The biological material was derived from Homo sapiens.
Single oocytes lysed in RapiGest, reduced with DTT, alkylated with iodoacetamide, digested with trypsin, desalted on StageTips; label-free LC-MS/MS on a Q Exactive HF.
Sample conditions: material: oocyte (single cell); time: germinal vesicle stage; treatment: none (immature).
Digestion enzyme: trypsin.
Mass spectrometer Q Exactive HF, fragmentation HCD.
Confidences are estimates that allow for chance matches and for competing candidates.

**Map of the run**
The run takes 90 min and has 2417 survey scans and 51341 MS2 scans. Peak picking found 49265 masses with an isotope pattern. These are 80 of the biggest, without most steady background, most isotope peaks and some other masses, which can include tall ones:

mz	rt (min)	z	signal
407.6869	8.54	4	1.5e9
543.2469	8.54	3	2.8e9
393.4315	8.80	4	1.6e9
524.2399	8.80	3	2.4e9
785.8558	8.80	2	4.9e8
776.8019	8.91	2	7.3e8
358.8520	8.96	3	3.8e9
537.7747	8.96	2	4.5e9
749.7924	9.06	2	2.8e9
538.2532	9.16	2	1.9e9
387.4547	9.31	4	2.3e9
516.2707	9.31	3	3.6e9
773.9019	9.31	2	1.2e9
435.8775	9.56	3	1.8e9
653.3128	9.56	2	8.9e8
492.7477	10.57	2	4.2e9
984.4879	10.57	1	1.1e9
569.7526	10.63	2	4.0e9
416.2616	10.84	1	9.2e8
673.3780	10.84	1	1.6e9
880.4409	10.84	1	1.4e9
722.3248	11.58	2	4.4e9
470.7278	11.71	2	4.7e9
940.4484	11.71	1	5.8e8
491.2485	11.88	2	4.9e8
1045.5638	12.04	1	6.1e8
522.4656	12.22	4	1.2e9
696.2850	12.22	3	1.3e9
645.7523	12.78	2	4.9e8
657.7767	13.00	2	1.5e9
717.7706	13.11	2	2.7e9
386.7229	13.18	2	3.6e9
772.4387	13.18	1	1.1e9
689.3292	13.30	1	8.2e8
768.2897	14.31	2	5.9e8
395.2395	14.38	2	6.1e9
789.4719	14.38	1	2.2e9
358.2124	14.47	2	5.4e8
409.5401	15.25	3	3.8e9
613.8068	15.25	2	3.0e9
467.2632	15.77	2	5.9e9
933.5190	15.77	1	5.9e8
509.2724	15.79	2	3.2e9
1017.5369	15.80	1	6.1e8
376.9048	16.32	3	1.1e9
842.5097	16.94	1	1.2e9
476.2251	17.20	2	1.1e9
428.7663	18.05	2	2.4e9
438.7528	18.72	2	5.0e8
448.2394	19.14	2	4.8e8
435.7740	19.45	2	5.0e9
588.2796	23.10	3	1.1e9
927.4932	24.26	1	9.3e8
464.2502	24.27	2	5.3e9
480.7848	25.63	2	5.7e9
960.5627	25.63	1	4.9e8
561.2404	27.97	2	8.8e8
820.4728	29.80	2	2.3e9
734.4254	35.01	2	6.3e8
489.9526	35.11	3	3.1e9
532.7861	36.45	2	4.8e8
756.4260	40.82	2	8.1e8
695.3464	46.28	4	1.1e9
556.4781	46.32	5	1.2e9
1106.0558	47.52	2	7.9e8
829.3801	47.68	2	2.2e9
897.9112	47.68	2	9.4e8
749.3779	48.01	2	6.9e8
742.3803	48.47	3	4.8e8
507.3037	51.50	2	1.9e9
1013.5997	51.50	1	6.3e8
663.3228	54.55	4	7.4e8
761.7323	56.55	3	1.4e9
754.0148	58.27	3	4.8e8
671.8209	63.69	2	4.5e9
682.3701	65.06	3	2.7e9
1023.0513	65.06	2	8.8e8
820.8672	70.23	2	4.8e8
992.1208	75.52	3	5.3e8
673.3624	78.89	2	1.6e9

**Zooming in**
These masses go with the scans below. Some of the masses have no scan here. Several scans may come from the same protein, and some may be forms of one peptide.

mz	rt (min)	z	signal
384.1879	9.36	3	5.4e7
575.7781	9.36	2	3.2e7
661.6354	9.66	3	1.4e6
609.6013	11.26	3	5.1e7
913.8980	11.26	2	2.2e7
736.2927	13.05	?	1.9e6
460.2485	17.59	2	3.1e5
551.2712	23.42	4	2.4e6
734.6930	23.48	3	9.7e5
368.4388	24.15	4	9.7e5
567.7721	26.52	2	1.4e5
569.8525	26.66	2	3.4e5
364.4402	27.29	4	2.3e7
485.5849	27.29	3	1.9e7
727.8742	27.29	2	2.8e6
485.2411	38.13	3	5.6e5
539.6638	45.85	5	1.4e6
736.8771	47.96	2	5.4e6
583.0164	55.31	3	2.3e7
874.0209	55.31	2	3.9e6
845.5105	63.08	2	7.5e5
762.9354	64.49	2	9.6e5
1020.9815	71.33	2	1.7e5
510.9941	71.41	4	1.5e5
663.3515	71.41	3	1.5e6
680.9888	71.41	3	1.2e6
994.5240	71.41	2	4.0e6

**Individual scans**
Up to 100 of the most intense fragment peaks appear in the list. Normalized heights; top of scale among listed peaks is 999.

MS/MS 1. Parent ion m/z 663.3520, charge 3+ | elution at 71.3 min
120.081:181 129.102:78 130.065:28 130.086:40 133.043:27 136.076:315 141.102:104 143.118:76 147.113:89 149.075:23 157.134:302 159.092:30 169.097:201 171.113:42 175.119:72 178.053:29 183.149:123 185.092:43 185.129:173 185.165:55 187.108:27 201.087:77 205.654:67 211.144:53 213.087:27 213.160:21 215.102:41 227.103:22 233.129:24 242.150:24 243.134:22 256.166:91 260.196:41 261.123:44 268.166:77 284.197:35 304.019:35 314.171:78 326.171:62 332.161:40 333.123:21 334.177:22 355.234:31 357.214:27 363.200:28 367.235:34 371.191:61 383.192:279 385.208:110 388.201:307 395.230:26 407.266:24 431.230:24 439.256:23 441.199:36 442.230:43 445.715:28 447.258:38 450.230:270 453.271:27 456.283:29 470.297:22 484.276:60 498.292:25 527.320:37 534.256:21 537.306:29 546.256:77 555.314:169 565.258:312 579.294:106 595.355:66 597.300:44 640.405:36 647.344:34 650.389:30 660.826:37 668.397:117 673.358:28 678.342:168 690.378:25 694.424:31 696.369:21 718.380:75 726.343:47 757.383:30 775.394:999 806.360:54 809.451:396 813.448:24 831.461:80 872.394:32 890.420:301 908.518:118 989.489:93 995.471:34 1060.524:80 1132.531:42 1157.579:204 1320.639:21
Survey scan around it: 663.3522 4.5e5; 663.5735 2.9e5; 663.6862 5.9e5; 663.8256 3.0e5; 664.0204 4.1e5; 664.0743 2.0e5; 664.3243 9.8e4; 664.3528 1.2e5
Marked peaks:
ion	m/z
y1	175.119
y3	363.200
y4	450.230
y5	565.258
y6	678.342
y7	775.394
y7^2	388.201
y8	890.420
y8^2	445.715
y9	989.489
y10	1060.524
y11	1157.579
y11^2	579.294
y12	1320.639
y12^2	660.826
b2	185.129
b3	256.166
b4	385.208
b5	498.292
b6	555.314
b7	668.397
b8	831.461
y7-18	757.383
b6-18	537.306
b7-18	650.389
b8-18	813.448
a2	157.134
a4	357.214
a5	470.297
a6	527.320
a7	640.405
int(PA-28)	141.102
int(LG-28)	143.118
int(PA)	169.097
int(LG)	171.113
int(PL-28)	183.149
int(DP-28)	185.092
int(VD-28)	187.108
int(AE)	201.087
int(PL)	211.144
int(DP)	213.087
int(VD)	215.102
int(YP-28)	233.129
int(EL)	243.134
int(YP)	261.123
int(PAV)	268.166
int(LGI)	284.197
int(IAE)	314.171
int(DPL)	326.171
int(YPA)	332.161
int(GIY)	334.177
int(AELG)	371.191
int(PAVD)	383.192
int(GIYP)	431.230
int(DPLD)	441.199
int(LGIY)	447.258
imm Y	136.076
Proposed peptide: AIAELGIYPAVDPLDSTSR
Confidence: very strong, 99%
Probable co-eluting peptide: LVRPEVDVMC[+57.0215]TAFHDNEETFLK (4+), giving y1 147.113, b2 213.160, y2 260.196, y3 407.266, b5 595.355, b6 694.424, b7 809.451, b8 908.518, y8 995.471, y9 1132.531

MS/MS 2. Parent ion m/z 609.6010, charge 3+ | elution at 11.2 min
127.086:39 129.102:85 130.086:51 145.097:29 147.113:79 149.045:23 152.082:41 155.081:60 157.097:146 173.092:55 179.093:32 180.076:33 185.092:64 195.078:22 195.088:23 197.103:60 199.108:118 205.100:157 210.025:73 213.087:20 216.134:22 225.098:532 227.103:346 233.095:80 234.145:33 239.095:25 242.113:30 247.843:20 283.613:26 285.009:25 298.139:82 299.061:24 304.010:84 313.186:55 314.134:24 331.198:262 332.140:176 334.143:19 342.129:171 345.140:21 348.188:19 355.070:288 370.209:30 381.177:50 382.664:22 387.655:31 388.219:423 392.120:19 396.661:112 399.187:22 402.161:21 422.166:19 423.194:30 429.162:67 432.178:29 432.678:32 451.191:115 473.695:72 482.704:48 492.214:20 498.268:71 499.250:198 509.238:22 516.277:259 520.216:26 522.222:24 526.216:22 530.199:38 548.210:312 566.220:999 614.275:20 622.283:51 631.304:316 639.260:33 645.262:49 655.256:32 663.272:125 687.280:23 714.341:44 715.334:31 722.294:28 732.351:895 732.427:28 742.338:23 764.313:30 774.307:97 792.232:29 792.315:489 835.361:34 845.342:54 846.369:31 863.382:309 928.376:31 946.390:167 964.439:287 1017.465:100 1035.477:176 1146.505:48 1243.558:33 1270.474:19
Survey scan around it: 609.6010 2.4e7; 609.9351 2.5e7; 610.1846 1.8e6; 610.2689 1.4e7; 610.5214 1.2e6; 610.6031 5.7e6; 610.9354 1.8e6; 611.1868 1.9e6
Marked peaks:
ion	m/z
y1	147.113
y2	234.145
y3	331.198
y4	388.219
y5	516.277
y6	631.304
y7	732.351
y9	964.439
y10	1035.477
b2	225.098
b4	451.191
b5	566.220
b5^2	283.613
b6	663.272
b6^2	332.140
b7	792.315
b7^2	396.661
b8^2	432.178
b9^2	482.704
y1-18	129.102
y1-17	130.086
y2-18	216.134
y3-18	313.186
y3-18^2	157.097
y4-18	370.209
y5-18	498.268
y5-17	499.250
y6-17	614.275
y7-18	714.341
y8-17	846.369
y8-18^2	423.194
y10-18	1017.465
y10-18^2	509.238
y11-18	1146.505
y12-18	1243.558
y12-18^2	622.283
b5-18	548.210
b6-18	645.262
b7-18	774.307
b7-18^2	387.655
b8-18	845.342
b9-18	946.390
b9-18^2	473.695
a2	197.103
int(GP-28)	127.086
int(AT-28)	145.097
int(GP)	155.081
int(AT)	173.092
int(SP)	185.092
int(PE-28)	199.108
int(TM-28)	205.100
int(DP)	213.087
int(PE)	227.103
int(TM)	233.095
int(GPS)	242.113
int(PEA)	298.139
int(SPE)	314.134
int(TMT)	334.143
int(PED)	342.129
int(TDQ)	345.140
int(PEAT)	399.187
int(TDQG)	402.161
int(SPED)	429.162
int(PEDPEA)	639.260
b8^2+i	432.678
Proposed peptide: HSPEDPEATMTDQGPSK
Confidence: very strong, 99%

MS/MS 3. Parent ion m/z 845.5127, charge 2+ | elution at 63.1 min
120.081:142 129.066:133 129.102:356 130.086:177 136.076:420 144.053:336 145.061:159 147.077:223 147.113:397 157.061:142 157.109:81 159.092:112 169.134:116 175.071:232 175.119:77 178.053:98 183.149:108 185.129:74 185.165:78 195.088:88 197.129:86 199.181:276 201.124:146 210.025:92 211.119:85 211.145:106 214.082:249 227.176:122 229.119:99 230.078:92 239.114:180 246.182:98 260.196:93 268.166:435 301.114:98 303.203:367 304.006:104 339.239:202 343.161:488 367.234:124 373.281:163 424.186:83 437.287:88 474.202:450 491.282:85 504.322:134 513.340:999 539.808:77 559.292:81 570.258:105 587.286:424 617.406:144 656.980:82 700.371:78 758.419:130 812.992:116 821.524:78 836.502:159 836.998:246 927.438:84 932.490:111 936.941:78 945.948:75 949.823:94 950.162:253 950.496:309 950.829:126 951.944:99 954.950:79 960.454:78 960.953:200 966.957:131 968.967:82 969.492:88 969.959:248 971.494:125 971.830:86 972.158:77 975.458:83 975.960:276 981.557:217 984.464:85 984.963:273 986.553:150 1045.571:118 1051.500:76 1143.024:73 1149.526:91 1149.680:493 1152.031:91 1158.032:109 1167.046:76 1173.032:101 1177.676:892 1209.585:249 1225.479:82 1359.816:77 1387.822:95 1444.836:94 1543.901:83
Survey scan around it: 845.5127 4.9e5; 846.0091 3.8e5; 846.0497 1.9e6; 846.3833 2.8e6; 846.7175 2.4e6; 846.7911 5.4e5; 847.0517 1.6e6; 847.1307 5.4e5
Marked peaks:
ion	m/z
y1	147.113
y2	246.182
y3	303.203
y5	513.340
b7	821.524
b9	981.557
b9^2	491.282
b10^2	539.808
b11	1177.676
b13	1387.822
b14	1444.836
b15	1543.901
y1-18	129.102
y1-17	130.086
a11	1149.680
a13	1359.816
precursor-18^2	836.502
precursor-17^2	836.998
int(PLG)	268.166
int(VPLG)	367.234
Proposed peptide: RPLEVLLGCPVPLGVK
Confidence: moderate, 80%
Lower-ranked matches: something unlisted - very weak, 20%

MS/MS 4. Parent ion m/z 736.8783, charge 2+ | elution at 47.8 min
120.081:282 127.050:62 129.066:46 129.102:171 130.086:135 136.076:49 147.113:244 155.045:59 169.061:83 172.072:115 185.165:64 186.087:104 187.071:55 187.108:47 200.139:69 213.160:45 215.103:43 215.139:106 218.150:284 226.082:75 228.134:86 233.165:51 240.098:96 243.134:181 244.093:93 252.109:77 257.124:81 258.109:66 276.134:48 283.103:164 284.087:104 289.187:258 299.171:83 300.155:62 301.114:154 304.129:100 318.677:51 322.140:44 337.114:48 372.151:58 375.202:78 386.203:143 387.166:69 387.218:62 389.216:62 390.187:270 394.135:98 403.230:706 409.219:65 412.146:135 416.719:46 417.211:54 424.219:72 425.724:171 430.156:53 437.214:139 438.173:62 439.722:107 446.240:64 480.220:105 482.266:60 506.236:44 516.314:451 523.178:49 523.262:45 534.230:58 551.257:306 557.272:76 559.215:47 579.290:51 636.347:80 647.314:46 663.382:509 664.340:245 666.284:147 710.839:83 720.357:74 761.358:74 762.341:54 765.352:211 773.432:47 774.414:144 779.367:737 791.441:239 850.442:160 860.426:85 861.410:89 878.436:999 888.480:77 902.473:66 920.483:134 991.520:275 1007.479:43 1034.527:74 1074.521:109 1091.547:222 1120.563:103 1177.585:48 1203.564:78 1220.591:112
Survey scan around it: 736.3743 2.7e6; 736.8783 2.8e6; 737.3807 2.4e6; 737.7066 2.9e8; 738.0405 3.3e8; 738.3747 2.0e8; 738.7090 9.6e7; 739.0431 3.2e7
Marked peaks: no assignments
Proposed peptide: not identified

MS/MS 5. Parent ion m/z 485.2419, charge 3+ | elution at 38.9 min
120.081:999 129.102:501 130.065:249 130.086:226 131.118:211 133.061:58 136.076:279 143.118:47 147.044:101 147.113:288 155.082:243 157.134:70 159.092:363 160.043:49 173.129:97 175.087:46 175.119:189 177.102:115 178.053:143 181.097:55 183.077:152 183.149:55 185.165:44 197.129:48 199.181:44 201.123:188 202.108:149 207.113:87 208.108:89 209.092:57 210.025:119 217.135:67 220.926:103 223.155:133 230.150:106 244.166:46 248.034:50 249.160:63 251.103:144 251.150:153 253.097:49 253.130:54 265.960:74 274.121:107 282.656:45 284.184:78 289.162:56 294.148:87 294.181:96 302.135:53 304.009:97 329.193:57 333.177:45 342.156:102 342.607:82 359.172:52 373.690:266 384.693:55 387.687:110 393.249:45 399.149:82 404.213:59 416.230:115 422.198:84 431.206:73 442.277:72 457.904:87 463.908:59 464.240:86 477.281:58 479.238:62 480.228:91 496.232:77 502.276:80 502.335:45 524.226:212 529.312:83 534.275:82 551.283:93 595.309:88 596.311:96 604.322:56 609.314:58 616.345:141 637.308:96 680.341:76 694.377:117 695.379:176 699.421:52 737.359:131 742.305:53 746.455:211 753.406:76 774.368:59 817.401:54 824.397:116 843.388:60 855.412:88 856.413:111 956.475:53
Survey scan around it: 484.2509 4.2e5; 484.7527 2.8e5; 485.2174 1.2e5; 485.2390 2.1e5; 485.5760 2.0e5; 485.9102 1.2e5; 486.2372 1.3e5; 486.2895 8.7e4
Marked peaks:
ion	m/z
y1	147.113
y2	294.148
y3	480.228
y5	680.341
y6	817.401
y8^2	534.275
b2	183.077
b5	524.226
b6	637.308
b7	774.368
b7^2	387.687
b8^2	431.206
y1-18	129.102
y1-17	130.086
y2-64	230.150
y3-64	416.230
y4-64	529.312
y5-64	616.345
y6-64	753.406
y8-64^2	502.276
b8-18	843.388
b8-18^2	422.198
b9-18	956.475
a2	155.082
a5	496.232
a6	609.314
precursor-64^3	463.908
precursor-18^3	479.238
int(GFH)	342.156
imm F	120.081
imm W	159.092
precursor-64^3+i	464.240
Proposed peptide: [-17.0265]-QAGFHIHSLWM[+15.9949]K
Confidence: very strong, 99%

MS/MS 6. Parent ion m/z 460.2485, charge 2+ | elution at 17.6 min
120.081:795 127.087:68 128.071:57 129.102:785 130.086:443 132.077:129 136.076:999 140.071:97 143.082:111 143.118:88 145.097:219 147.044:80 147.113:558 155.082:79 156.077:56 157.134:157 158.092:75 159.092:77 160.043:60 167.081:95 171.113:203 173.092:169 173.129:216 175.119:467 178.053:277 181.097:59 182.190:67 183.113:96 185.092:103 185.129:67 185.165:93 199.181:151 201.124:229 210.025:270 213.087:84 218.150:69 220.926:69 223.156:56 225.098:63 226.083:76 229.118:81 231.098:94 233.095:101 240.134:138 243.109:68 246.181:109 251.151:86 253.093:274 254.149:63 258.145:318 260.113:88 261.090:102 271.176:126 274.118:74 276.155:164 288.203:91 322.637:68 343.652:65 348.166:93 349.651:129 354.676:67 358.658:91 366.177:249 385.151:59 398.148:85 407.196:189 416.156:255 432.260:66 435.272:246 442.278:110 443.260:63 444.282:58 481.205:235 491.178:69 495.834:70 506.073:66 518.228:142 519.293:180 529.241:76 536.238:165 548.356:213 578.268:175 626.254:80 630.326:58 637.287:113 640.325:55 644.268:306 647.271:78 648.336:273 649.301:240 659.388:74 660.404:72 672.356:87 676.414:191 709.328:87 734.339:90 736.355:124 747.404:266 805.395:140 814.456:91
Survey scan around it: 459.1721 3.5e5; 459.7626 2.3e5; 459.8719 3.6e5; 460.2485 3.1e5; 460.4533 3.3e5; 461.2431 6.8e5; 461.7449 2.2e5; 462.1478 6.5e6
Marked peaks:
ion	m/z
y1	147.113
y2	246.181
y3	432.260
y4	519.293
y5	648.336
y6	747.404
b2	173.092
y1-18	129.102
y1-17	130.086
y5-18	630.326
b2-18	155.082
b3-18	254.149
a2	145.097
imm W	159.092
Proposed peptide: ATVESWVK
Confidence: very strong, 99%
Probable co-eluting peptide: YDHLDPTEMEK (3+), giving y2 276.155, y3 407.196, b3 416.156, b4 529.241, y4 536.238, y5 637.287, b5 644.268, y6 734.339

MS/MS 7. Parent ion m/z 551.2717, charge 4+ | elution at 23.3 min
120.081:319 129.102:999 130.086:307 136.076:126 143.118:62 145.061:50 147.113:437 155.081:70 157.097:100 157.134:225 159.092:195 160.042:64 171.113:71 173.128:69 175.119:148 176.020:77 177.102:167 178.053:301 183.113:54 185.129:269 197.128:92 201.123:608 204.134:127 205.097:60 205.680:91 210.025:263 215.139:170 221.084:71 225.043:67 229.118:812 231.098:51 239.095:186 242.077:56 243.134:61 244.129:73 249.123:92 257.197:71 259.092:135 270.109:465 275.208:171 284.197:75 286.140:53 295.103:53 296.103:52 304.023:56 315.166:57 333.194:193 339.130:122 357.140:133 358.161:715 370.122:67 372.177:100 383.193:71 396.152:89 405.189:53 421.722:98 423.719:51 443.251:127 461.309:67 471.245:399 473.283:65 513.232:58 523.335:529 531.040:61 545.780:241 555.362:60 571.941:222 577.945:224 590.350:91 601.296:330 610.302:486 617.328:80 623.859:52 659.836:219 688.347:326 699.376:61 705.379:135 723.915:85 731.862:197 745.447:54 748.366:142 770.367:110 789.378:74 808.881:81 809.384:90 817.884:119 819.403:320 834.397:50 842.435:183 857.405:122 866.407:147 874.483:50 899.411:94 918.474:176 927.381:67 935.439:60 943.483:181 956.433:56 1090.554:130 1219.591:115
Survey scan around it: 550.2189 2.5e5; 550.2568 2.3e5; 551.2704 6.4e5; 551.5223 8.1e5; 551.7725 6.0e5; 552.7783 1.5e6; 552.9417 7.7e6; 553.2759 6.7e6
Marked peaks:
ion	m/z
y1	147.113
y2	275.208
y4	461.309
y5	590.350
y6	705.379
y7	842.435
y7^2	421.722
y8	943.483
y8^3	315.166
y9	1090.554
y9^2	545.780
y10	1219.591
y10^2	610.302
y11^2	659.836
y12^2	688.347
y13^2	731.862
y14^2	789.378
y15^2	817.884
y16^2	866.407
y16^3	577.945
b2	229.118
b3	358.161
b4	471.245
y1-18	129.102
y1-17	130.086
y2-18	257.197
y10-18^2	601.296
y15-18^2	808.881
y16-18^2	857.405
a2	201.123
a4	443.251
int(SG)	145.061
int(PG)	155.081
int(GV)	157.097
int(EL-28)	215.139
int(EE-28)	231.098
int(EL)	243.134
int(SGV)	244.129
int(FT)	249.123
int(EE)	259.092
int(PGD)	270.109
int(GVE)	286.140
int(PGDS)	357.140
int(EEL)	372.177
int(LPGD)	383.193
int(PGDSGV)	513.232
imm F	120.081
y15-18^2+i	809.384
Proposed peptide: VEELPGDSGVEFTHDESVKK
Confidence: very strong, 99%

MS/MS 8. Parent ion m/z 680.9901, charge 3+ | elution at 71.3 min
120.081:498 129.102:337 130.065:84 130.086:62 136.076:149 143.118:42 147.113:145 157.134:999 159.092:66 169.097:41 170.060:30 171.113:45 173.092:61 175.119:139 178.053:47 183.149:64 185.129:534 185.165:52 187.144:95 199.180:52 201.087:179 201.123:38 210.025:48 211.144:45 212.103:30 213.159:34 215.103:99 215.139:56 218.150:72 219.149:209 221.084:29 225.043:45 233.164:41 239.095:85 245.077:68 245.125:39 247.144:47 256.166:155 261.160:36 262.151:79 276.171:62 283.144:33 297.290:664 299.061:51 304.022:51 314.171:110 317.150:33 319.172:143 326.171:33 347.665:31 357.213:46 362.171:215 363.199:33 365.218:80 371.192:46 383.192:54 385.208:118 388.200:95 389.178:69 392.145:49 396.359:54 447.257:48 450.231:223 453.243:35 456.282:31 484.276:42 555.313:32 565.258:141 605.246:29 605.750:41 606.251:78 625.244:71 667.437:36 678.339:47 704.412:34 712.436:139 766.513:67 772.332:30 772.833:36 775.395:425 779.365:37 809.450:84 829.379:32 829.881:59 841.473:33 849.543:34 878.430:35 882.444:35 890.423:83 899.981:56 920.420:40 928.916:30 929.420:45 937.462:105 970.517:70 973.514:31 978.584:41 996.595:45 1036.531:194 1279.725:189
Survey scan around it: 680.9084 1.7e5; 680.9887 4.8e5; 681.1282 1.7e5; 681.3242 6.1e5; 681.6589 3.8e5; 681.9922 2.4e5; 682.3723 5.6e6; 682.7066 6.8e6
Against scan 1, this peptide measures about 52.91 Da heavier. The peaks in common include scan 1's b6, y1, y3, y4, y5, y6, y7 and y7^2. Shifted by that mass, divided by the ion's charge: scan 1's y11^2 to 605.750.
Marked peaks:
ion	m/z
y1	175.119
y2	262.151
y3	363.199
y4	450.231
y5	565.258
y6	678.339
y7	775.395
y7^2	388.200
y11^2	605.750
y14^2	772.332
y17^2	928.916
b2	185.129
b3	256.166
b4	385.208
b6	555.313
y2-17	245.125
a2	157.134
a4	357.213
int(IAE)	314.171
int(PLD)	326.171
int(AELG)	371.192
int(LGIY)	447.257
imm Y	136.076
y14^2+i	772.833
y17^2+i	929.420
Proposed peptide: AIAELGIYPAVDPLDSTSR with an iron(III) ion in place of three protons (+52.911 Da); the site is not settled
Confidence: strong, 90%

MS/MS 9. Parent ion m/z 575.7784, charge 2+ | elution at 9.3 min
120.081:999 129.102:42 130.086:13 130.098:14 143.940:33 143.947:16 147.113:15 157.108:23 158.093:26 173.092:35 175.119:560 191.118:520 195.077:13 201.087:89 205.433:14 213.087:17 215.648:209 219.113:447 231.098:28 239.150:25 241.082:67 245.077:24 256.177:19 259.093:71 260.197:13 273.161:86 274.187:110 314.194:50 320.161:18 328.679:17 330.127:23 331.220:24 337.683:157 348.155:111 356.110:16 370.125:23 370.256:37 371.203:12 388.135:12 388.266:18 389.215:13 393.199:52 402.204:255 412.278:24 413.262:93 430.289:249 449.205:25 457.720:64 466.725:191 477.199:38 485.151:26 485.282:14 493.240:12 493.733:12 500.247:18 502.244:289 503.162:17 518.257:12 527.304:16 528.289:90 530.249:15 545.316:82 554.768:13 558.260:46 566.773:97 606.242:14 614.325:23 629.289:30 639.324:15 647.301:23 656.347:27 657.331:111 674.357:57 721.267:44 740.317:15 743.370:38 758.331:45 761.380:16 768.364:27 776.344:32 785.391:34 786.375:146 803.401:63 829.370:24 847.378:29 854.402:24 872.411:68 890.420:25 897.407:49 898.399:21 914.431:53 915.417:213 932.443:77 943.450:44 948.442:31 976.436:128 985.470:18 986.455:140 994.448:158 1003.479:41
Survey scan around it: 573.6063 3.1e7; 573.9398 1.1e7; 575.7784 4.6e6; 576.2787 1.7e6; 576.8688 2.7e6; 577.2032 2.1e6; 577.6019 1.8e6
Marked peaks:
ion	m/z
y1	175.119
y2	331.220
y3	430.289
y4	545.316
y4^2	273.161
y5	674.357
y5^2	337.683
y6	803.401
y6^2	402.204
y7	932.443
y7^2	466.725
y8	1003.479
y8^2	502.244
b2	219.113
b3	348.155
b4	477.199
b5	606.242
b6	721.267
b8	976.436
y1-18	157.108
y1-17	158.093
y2-17	314.194
y3-18	412.278
y3-17	413.262
y4-18	527.304
y4-17	528.289
y5-18	656.347
y5-17	657.331
y5-18^2	328.679
y6-18	785.391
y6-17	786.375
y6-18^2	393.199
y7-18	914.431
y7-17	915.417
y7-18^2	457.720
y8-18	985.470
y8-17	986.455
y8-18^2	493.240
y8-17^2	493.733
a2	191.118
a3	320.161
a4	449.205
a8	948.442
precursor-18^2	566.773
int(AE-28)	173.092
int(AE)	201.087
int(EE-28)	231.098
int(EE-18)	241.082
int(ED)	245.077
int(VR)	256.177
int(EE)	259.093
int(AEE)	330.127
int(EEE-18)	370.125
int(DVR)	371.203
int(EEE)	388.135
int(EDVR)	500.247
int(EEED)	503.162
imm F	120.081
Proposed peptide: FAEEEDVRR
Confidence: very strong, 99%

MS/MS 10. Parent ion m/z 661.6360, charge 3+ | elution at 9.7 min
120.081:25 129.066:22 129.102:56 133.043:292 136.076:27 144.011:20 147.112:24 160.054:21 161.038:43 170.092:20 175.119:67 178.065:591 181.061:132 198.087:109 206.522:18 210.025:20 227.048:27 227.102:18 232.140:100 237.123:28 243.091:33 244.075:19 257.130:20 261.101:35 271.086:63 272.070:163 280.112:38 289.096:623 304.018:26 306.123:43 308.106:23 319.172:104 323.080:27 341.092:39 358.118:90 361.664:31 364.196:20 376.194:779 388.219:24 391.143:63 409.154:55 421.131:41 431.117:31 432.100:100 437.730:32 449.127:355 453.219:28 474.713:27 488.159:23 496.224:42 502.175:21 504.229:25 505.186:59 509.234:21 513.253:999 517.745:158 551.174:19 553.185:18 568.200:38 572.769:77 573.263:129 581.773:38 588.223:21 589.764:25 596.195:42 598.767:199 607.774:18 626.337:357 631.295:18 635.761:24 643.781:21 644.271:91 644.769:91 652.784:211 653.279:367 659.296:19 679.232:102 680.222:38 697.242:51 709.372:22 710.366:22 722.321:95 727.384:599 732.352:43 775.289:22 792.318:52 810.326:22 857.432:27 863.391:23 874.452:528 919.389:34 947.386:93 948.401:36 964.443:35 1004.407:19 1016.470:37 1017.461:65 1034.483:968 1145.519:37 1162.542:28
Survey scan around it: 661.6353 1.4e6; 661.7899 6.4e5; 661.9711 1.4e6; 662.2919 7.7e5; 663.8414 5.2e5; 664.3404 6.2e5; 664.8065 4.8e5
Against scan 2, the neutral mass is about 156.10 Da heavier. Recurring here: that scan's y1, y4, y7 and y9. Moved by the same mass, divided by the ion's charge: scan 2's b5 to 722.321 (b6 here), b5^2 to 361.664 (b6^2 here), b7^2 to 474.713 (b8^2 here).
Marked peaks:
ion	m/z
y1	147.112
y4	388.219
y7	732.352
y8	863.391
y9	964.443
b6	722.321
b6^2	361.664
b8^2	474.713
y1-18	129.102
y10-18	1017.461
y10-18^2	509.234
Proposed peptide: RHSPEDPEATMTDQGPSK
Confidence: strong, 90%

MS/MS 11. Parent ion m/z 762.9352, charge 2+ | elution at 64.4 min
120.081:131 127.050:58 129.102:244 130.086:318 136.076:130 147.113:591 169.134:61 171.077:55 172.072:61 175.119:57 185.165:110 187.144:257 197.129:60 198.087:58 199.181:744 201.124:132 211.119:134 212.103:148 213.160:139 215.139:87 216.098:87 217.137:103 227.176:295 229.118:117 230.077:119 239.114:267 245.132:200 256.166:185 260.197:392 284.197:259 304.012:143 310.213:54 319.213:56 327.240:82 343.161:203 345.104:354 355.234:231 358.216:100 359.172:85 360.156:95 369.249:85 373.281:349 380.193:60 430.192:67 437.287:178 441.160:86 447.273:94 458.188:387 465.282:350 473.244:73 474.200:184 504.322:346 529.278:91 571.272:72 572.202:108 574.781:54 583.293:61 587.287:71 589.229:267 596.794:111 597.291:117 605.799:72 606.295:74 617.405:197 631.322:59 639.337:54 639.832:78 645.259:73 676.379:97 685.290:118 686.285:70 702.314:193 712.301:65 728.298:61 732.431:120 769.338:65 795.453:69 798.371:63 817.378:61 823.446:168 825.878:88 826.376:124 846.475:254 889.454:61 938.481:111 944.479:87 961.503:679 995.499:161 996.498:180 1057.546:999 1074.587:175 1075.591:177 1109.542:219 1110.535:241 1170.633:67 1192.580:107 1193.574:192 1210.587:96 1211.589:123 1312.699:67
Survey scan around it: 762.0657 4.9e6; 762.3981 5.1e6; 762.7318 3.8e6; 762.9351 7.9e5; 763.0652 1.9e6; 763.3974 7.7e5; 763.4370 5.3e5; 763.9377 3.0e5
Marked peaks:
ion	m/z
y1	175.119
y8	889.454
y10	1057.546
y10^2	529.278
y11	1170.633
y13	1312.699
b2	213.160
b3	284.197
b4	355.234
a2	185.165
a4	327.240
Proposed peptide: VLAALPAAELVQACR
Confidence: moderate, 65%
Lower-ranked matches: something unlisted - very weak, 35%

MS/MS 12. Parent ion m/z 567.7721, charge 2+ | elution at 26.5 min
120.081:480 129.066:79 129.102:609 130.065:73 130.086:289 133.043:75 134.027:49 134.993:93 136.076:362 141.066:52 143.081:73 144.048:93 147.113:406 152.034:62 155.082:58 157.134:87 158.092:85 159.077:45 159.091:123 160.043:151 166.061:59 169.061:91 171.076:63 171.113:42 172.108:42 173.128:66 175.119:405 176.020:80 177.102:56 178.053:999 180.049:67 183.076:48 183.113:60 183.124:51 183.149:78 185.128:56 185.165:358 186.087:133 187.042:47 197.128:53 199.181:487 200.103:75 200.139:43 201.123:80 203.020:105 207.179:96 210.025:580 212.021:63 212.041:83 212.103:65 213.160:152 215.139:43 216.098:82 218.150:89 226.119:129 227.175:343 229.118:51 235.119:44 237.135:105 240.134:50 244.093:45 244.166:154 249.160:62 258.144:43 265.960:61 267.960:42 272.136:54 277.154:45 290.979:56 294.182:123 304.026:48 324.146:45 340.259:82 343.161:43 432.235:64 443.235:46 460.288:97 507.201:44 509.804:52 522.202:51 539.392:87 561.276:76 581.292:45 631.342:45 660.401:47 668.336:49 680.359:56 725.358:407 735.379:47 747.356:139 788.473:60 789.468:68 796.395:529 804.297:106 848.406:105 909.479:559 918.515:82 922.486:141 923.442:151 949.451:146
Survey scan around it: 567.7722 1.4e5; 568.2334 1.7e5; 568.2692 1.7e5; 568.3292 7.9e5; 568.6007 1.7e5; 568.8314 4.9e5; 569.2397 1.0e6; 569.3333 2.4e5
Marked peaks:
ion	m/z
y1	175.119
y3	432.235
y4	561.276
y5	747.356
y6	848.406
y7	949.451
b2	186.087
y4-18^2	272.136
b2-17	169.061
a2	158.092
imm W	159.091
Proposed peptide: GQTTWEWAR
Confidence: strong, 90%
Probable co-eluting peptide: LIIAGTSAYAR (2+), giving b2 227.175, b3 340.259, y6 668.336, y7 725.358, y8 796.395, y9 909.479

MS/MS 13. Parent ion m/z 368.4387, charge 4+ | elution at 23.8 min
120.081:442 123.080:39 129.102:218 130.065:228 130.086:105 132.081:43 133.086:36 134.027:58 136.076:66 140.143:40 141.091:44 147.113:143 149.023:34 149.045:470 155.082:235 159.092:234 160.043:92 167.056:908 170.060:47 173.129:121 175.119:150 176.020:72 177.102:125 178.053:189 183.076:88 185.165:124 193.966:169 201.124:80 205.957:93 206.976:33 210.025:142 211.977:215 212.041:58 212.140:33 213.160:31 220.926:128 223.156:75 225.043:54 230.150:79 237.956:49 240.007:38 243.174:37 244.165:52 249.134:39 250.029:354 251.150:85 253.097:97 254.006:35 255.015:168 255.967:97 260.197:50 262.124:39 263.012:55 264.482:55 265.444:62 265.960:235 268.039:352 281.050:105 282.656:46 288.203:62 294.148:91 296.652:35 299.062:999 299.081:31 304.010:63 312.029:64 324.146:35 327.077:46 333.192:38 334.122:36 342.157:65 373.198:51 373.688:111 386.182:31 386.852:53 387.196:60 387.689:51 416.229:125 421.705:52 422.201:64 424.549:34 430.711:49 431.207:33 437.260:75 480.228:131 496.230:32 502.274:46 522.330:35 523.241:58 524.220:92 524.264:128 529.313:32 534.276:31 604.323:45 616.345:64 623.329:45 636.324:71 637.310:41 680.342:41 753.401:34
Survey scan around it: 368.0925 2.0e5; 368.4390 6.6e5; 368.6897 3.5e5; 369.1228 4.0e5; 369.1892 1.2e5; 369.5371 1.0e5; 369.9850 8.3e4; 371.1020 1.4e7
Relative to scan 5, the neutral mass is about 17.02 Da heavier. The peaks in common include that scan's y1, y2, y3, y5 and y8^2.
Marked peaks:
ion	m/z
y1	147.113
y2	294.148
y3	480.228
y5	680.342
y8^2	534.276
y10^2	636.324
y10^3	424.549
y1-18	129.102
y1-17	130.086
y2-64	230.150
y3-64	416.229
y4-64	529.313
y5-64	616.345
y6-64	753.401
y8-64^2	502.274
y10-64^2	604.323
b2-17	183.076
b4-18	386.182
b5-18	523.241
b5-17	524.220
b5-18^2	262.124
b6-17	637.310
b7-18^2	387.196
b7-17^2	387.689
b8-18^2	430.711
b8-17^2	431.207
imm F	120.081
imm W	159.092
Proposed peptide: QAGFHIHSLWM[+15.9949]K
Confidence: very strong, 99%

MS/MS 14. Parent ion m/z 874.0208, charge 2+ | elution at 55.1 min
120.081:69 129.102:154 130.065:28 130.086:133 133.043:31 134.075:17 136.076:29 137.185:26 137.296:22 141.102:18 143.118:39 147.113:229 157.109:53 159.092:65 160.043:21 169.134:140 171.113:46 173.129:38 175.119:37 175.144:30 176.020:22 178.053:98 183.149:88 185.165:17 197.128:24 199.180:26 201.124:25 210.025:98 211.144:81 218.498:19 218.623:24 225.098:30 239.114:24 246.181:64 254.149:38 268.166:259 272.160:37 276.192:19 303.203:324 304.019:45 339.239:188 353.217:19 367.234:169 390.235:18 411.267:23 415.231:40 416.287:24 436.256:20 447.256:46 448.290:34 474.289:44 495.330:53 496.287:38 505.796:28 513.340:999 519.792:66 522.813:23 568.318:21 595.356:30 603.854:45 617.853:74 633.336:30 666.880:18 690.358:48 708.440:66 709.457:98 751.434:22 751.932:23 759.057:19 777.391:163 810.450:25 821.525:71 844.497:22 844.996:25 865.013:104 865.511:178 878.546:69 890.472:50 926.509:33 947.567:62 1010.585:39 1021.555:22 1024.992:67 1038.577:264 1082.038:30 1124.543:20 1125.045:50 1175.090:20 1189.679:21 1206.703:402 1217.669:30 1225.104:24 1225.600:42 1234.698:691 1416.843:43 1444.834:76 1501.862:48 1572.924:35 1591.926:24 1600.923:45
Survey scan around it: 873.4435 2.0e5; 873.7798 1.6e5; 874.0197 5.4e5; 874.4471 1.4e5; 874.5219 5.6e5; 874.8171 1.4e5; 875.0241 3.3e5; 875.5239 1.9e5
Marked peaks:
ion	m/z
y1	147.113
y2	246.181
y3	303.203
y4	416.287
y5	513.340
y7	709.457
y9	926.509
b4	496.287
b5	595.356
b6	708.440
b7	821.525
b8	878.546
b9	1038.577
b9^2	519.792
b10^2	568.318
b11	1234.698
b11^2	617.853
b13	1444.834
b14	1501.862
b14^2	751.434
b15	1600.923
y1-18	129.102
y1-17	130.086
y15-18	1572.924
b9-17	1021.555
b11-17	1217.669
a9	1010.585
a11	1206.703
a13	1416.843
precursor-18^2	865.013
precursor-17^2	865.511
int(LG-28)	143.118
int(PV-28)	169.134
int(LG)	171.113
int(PL-28)	183.149
int(PV)	197.128
int(PL)	211.144
int(PLG)	268.166
int(VPLG)	367.234
imm C(cam)	133.043
b14^2+i	751.932
Proposed peptide: RPLEVLLGC[+57.0215]PVPLGVK
Confidence: very strong, 99%

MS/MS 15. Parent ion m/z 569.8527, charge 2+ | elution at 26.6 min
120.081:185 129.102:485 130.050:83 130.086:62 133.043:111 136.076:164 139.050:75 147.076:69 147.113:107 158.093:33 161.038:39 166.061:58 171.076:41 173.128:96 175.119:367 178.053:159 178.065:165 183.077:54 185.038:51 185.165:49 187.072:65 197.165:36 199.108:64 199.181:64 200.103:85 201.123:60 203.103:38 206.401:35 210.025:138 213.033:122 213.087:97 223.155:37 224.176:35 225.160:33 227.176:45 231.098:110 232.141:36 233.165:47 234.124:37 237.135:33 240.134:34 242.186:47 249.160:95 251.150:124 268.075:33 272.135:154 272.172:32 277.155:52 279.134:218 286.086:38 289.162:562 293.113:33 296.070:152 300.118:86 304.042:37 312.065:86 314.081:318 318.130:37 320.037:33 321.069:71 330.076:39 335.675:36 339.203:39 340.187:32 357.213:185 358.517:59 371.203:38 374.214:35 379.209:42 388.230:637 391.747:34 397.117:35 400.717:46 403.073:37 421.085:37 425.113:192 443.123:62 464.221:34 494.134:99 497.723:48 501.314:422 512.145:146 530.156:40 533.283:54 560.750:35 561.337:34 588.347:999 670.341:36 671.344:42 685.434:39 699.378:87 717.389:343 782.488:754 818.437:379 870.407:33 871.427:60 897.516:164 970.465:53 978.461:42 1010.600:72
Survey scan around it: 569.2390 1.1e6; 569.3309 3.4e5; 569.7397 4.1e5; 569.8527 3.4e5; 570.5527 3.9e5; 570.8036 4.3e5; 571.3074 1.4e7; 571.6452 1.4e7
Marked peaks:
ion	m/z
y1	175.119
y6	685.434
y7	782.488
y7^2	391.747
y8	897.516
y9	1010.600
b2	242.186
b3	357.213
y1-17	158.093
b2-18	224.176
b2-17	225.160
b3-18	339.203
b3-17	340.187
precursor-17^2	561.337
Proposed peptide: KLDPGQLVLR
Confidence: very strong, 99%

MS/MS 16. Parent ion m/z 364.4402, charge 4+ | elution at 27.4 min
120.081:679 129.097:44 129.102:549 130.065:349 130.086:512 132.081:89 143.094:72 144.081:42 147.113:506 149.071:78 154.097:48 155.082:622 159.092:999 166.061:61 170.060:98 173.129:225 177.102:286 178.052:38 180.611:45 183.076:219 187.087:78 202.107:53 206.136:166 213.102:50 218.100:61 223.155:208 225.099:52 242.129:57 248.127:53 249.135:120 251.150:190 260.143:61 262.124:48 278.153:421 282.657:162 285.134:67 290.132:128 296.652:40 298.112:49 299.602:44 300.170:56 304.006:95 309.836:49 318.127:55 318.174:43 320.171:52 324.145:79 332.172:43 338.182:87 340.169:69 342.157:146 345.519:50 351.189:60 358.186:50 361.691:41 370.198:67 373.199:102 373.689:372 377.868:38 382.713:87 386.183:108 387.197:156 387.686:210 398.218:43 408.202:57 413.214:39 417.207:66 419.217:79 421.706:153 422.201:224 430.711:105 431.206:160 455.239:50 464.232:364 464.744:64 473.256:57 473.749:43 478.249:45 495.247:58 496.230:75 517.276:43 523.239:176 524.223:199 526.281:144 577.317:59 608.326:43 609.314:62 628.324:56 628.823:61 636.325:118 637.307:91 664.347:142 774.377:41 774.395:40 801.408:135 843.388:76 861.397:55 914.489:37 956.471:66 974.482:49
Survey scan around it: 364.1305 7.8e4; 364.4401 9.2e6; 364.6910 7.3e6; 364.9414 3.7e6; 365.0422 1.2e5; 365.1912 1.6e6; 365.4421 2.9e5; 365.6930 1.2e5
Against scan 13, the neutral mass is about 15.99 Da lighter. The peaks in common include scan 13's y1. Moved by the same mass, divided by the ion's charge: that scan's y2 to 278.153, y3 to 464.232, y5 to 664.347, y8^2 to 526.281, y10^2 to 628.324.
Marked peaks:
ion	m/z
y1	147.113
y2	278.153
y3	464.232
y4	577.317
y5	664.347
y6	801.408
y7	914.489
y8^2	526.281
y8^3	351.189
y10^2	628.324
y10^3	419.217
y1-18	129.102
y1-17	130.086
y2-18	260.143
y8-18^2	517.276
b2-17	183.076
b4-18	386.183
b5-18	523.239
b5-17	524.223
b5-18^2	262.124
b6-18	636.325
b6-17	637.307
b7-18^2	387.197
b7-17^2	387.686
b8-17	861.397
b8-18^2	430.711
b8-17^2	431.206
b9-17	974.482
int(HI-28)	223.155
int(HS)	225.099
int(HI)	251.150
int(FH)	285.134
int(WM-28)	290.132
int(LW)	300.170
int(WM)	318.127
int(IHS-18)	320.171
int(IHS)	338.182
int(GFH)	342.157
int(FHI)	398.218
int(GFHI)	455.239
imm F	120.081
imm W	159.092
y10^2+i	628.823
Proposed peptide: QAGFHIHSLWMK
Confidence: very strong, 99%

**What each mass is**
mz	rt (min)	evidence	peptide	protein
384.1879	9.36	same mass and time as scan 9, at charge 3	FAEEEDVRR	NLRP5
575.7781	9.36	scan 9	FAEEEDVRR	NLRP5
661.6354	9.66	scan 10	RHSPEDPEATMTDQGPSK	NLRP5
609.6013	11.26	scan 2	HSPEDPEATMTDQGPSK	NLRP5
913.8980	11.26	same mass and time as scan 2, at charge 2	HSPEDPEATMTDQGPSK	NLRP5
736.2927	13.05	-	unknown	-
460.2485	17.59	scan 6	ATVESWVK	LPIN2
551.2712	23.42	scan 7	VEELPGDSGVEFTHDESVKK	FBXO2
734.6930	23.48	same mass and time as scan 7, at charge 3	VEELPGDSGVEFTHDESVKK	FBXO2
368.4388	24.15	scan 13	QAGFHIHSLWM[+15.9949]K	NLRP5
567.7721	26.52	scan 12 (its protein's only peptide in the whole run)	GQTTWEWAR	ZDHHC24 (rests on one peptide)
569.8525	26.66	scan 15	KLDPGQLVLR	STK31
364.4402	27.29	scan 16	QAGFHIHSLWMK	NLRP5
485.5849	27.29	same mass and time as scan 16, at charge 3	QAGFHIHSLWMK	NLRP5
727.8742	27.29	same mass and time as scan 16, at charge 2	QAGFHIHSLWMK	NLRP5
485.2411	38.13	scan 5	[-17.0265]-QAGFHIHSLWM[+15.9949]K	NLRP5
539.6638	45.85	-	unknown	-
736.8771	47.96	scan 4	unknown	-
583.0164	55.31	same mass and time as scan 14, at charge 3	RPLEVLLGC[+57.0215]PVPLGVK	NLRP5
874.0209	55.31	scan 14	RPLEVLLGC[+57.0215]PVPLGVK	NLRP5
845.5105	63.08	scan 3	RPLEVLLGCPVPLGVK (uncertain)	NLRP5, if the peptide is right
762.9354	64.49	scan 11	VLAALPAAELVQACR (uncertain)	FBXO2, if the peptide is right
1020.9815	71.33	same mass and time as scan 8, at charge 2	AIAELGIYPAVDPLDSTSR and an iron(III) ion in place of three protons (+52.911 Da), position not fixed by the fragments	ATP5F1B
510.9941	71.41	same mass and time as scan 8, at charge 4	AIAELGIYPAVDPLDSTSR plus an iron(III) ion in place of three protons (+52.911 Da), site not determined	ATP5F1B
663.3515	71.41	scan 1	AIAELGIYPAVDPLDSTSR	ATP5F1B
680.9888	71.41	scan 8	AIAELGIYPAVDPLDSTSR and an iron(III) ion in place of three protons (+52.911 Da), position not fixed by the fragments	ATP5F1B
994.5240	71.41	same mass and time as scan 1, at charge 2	AIAELGIYPAVDPLDSTSR	ATP5F1B

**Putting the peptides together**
- Scans 2, 5, 9, 10, 13, 14 and 16: 5 peptides of NACHT, LRR and PYD domains-containing protein 5 (NLRP5, P59047). These scans cover residues 148-165, 243-251, 623-634 and 647-662 of its 1200 residues. Scan 3 may belong here too.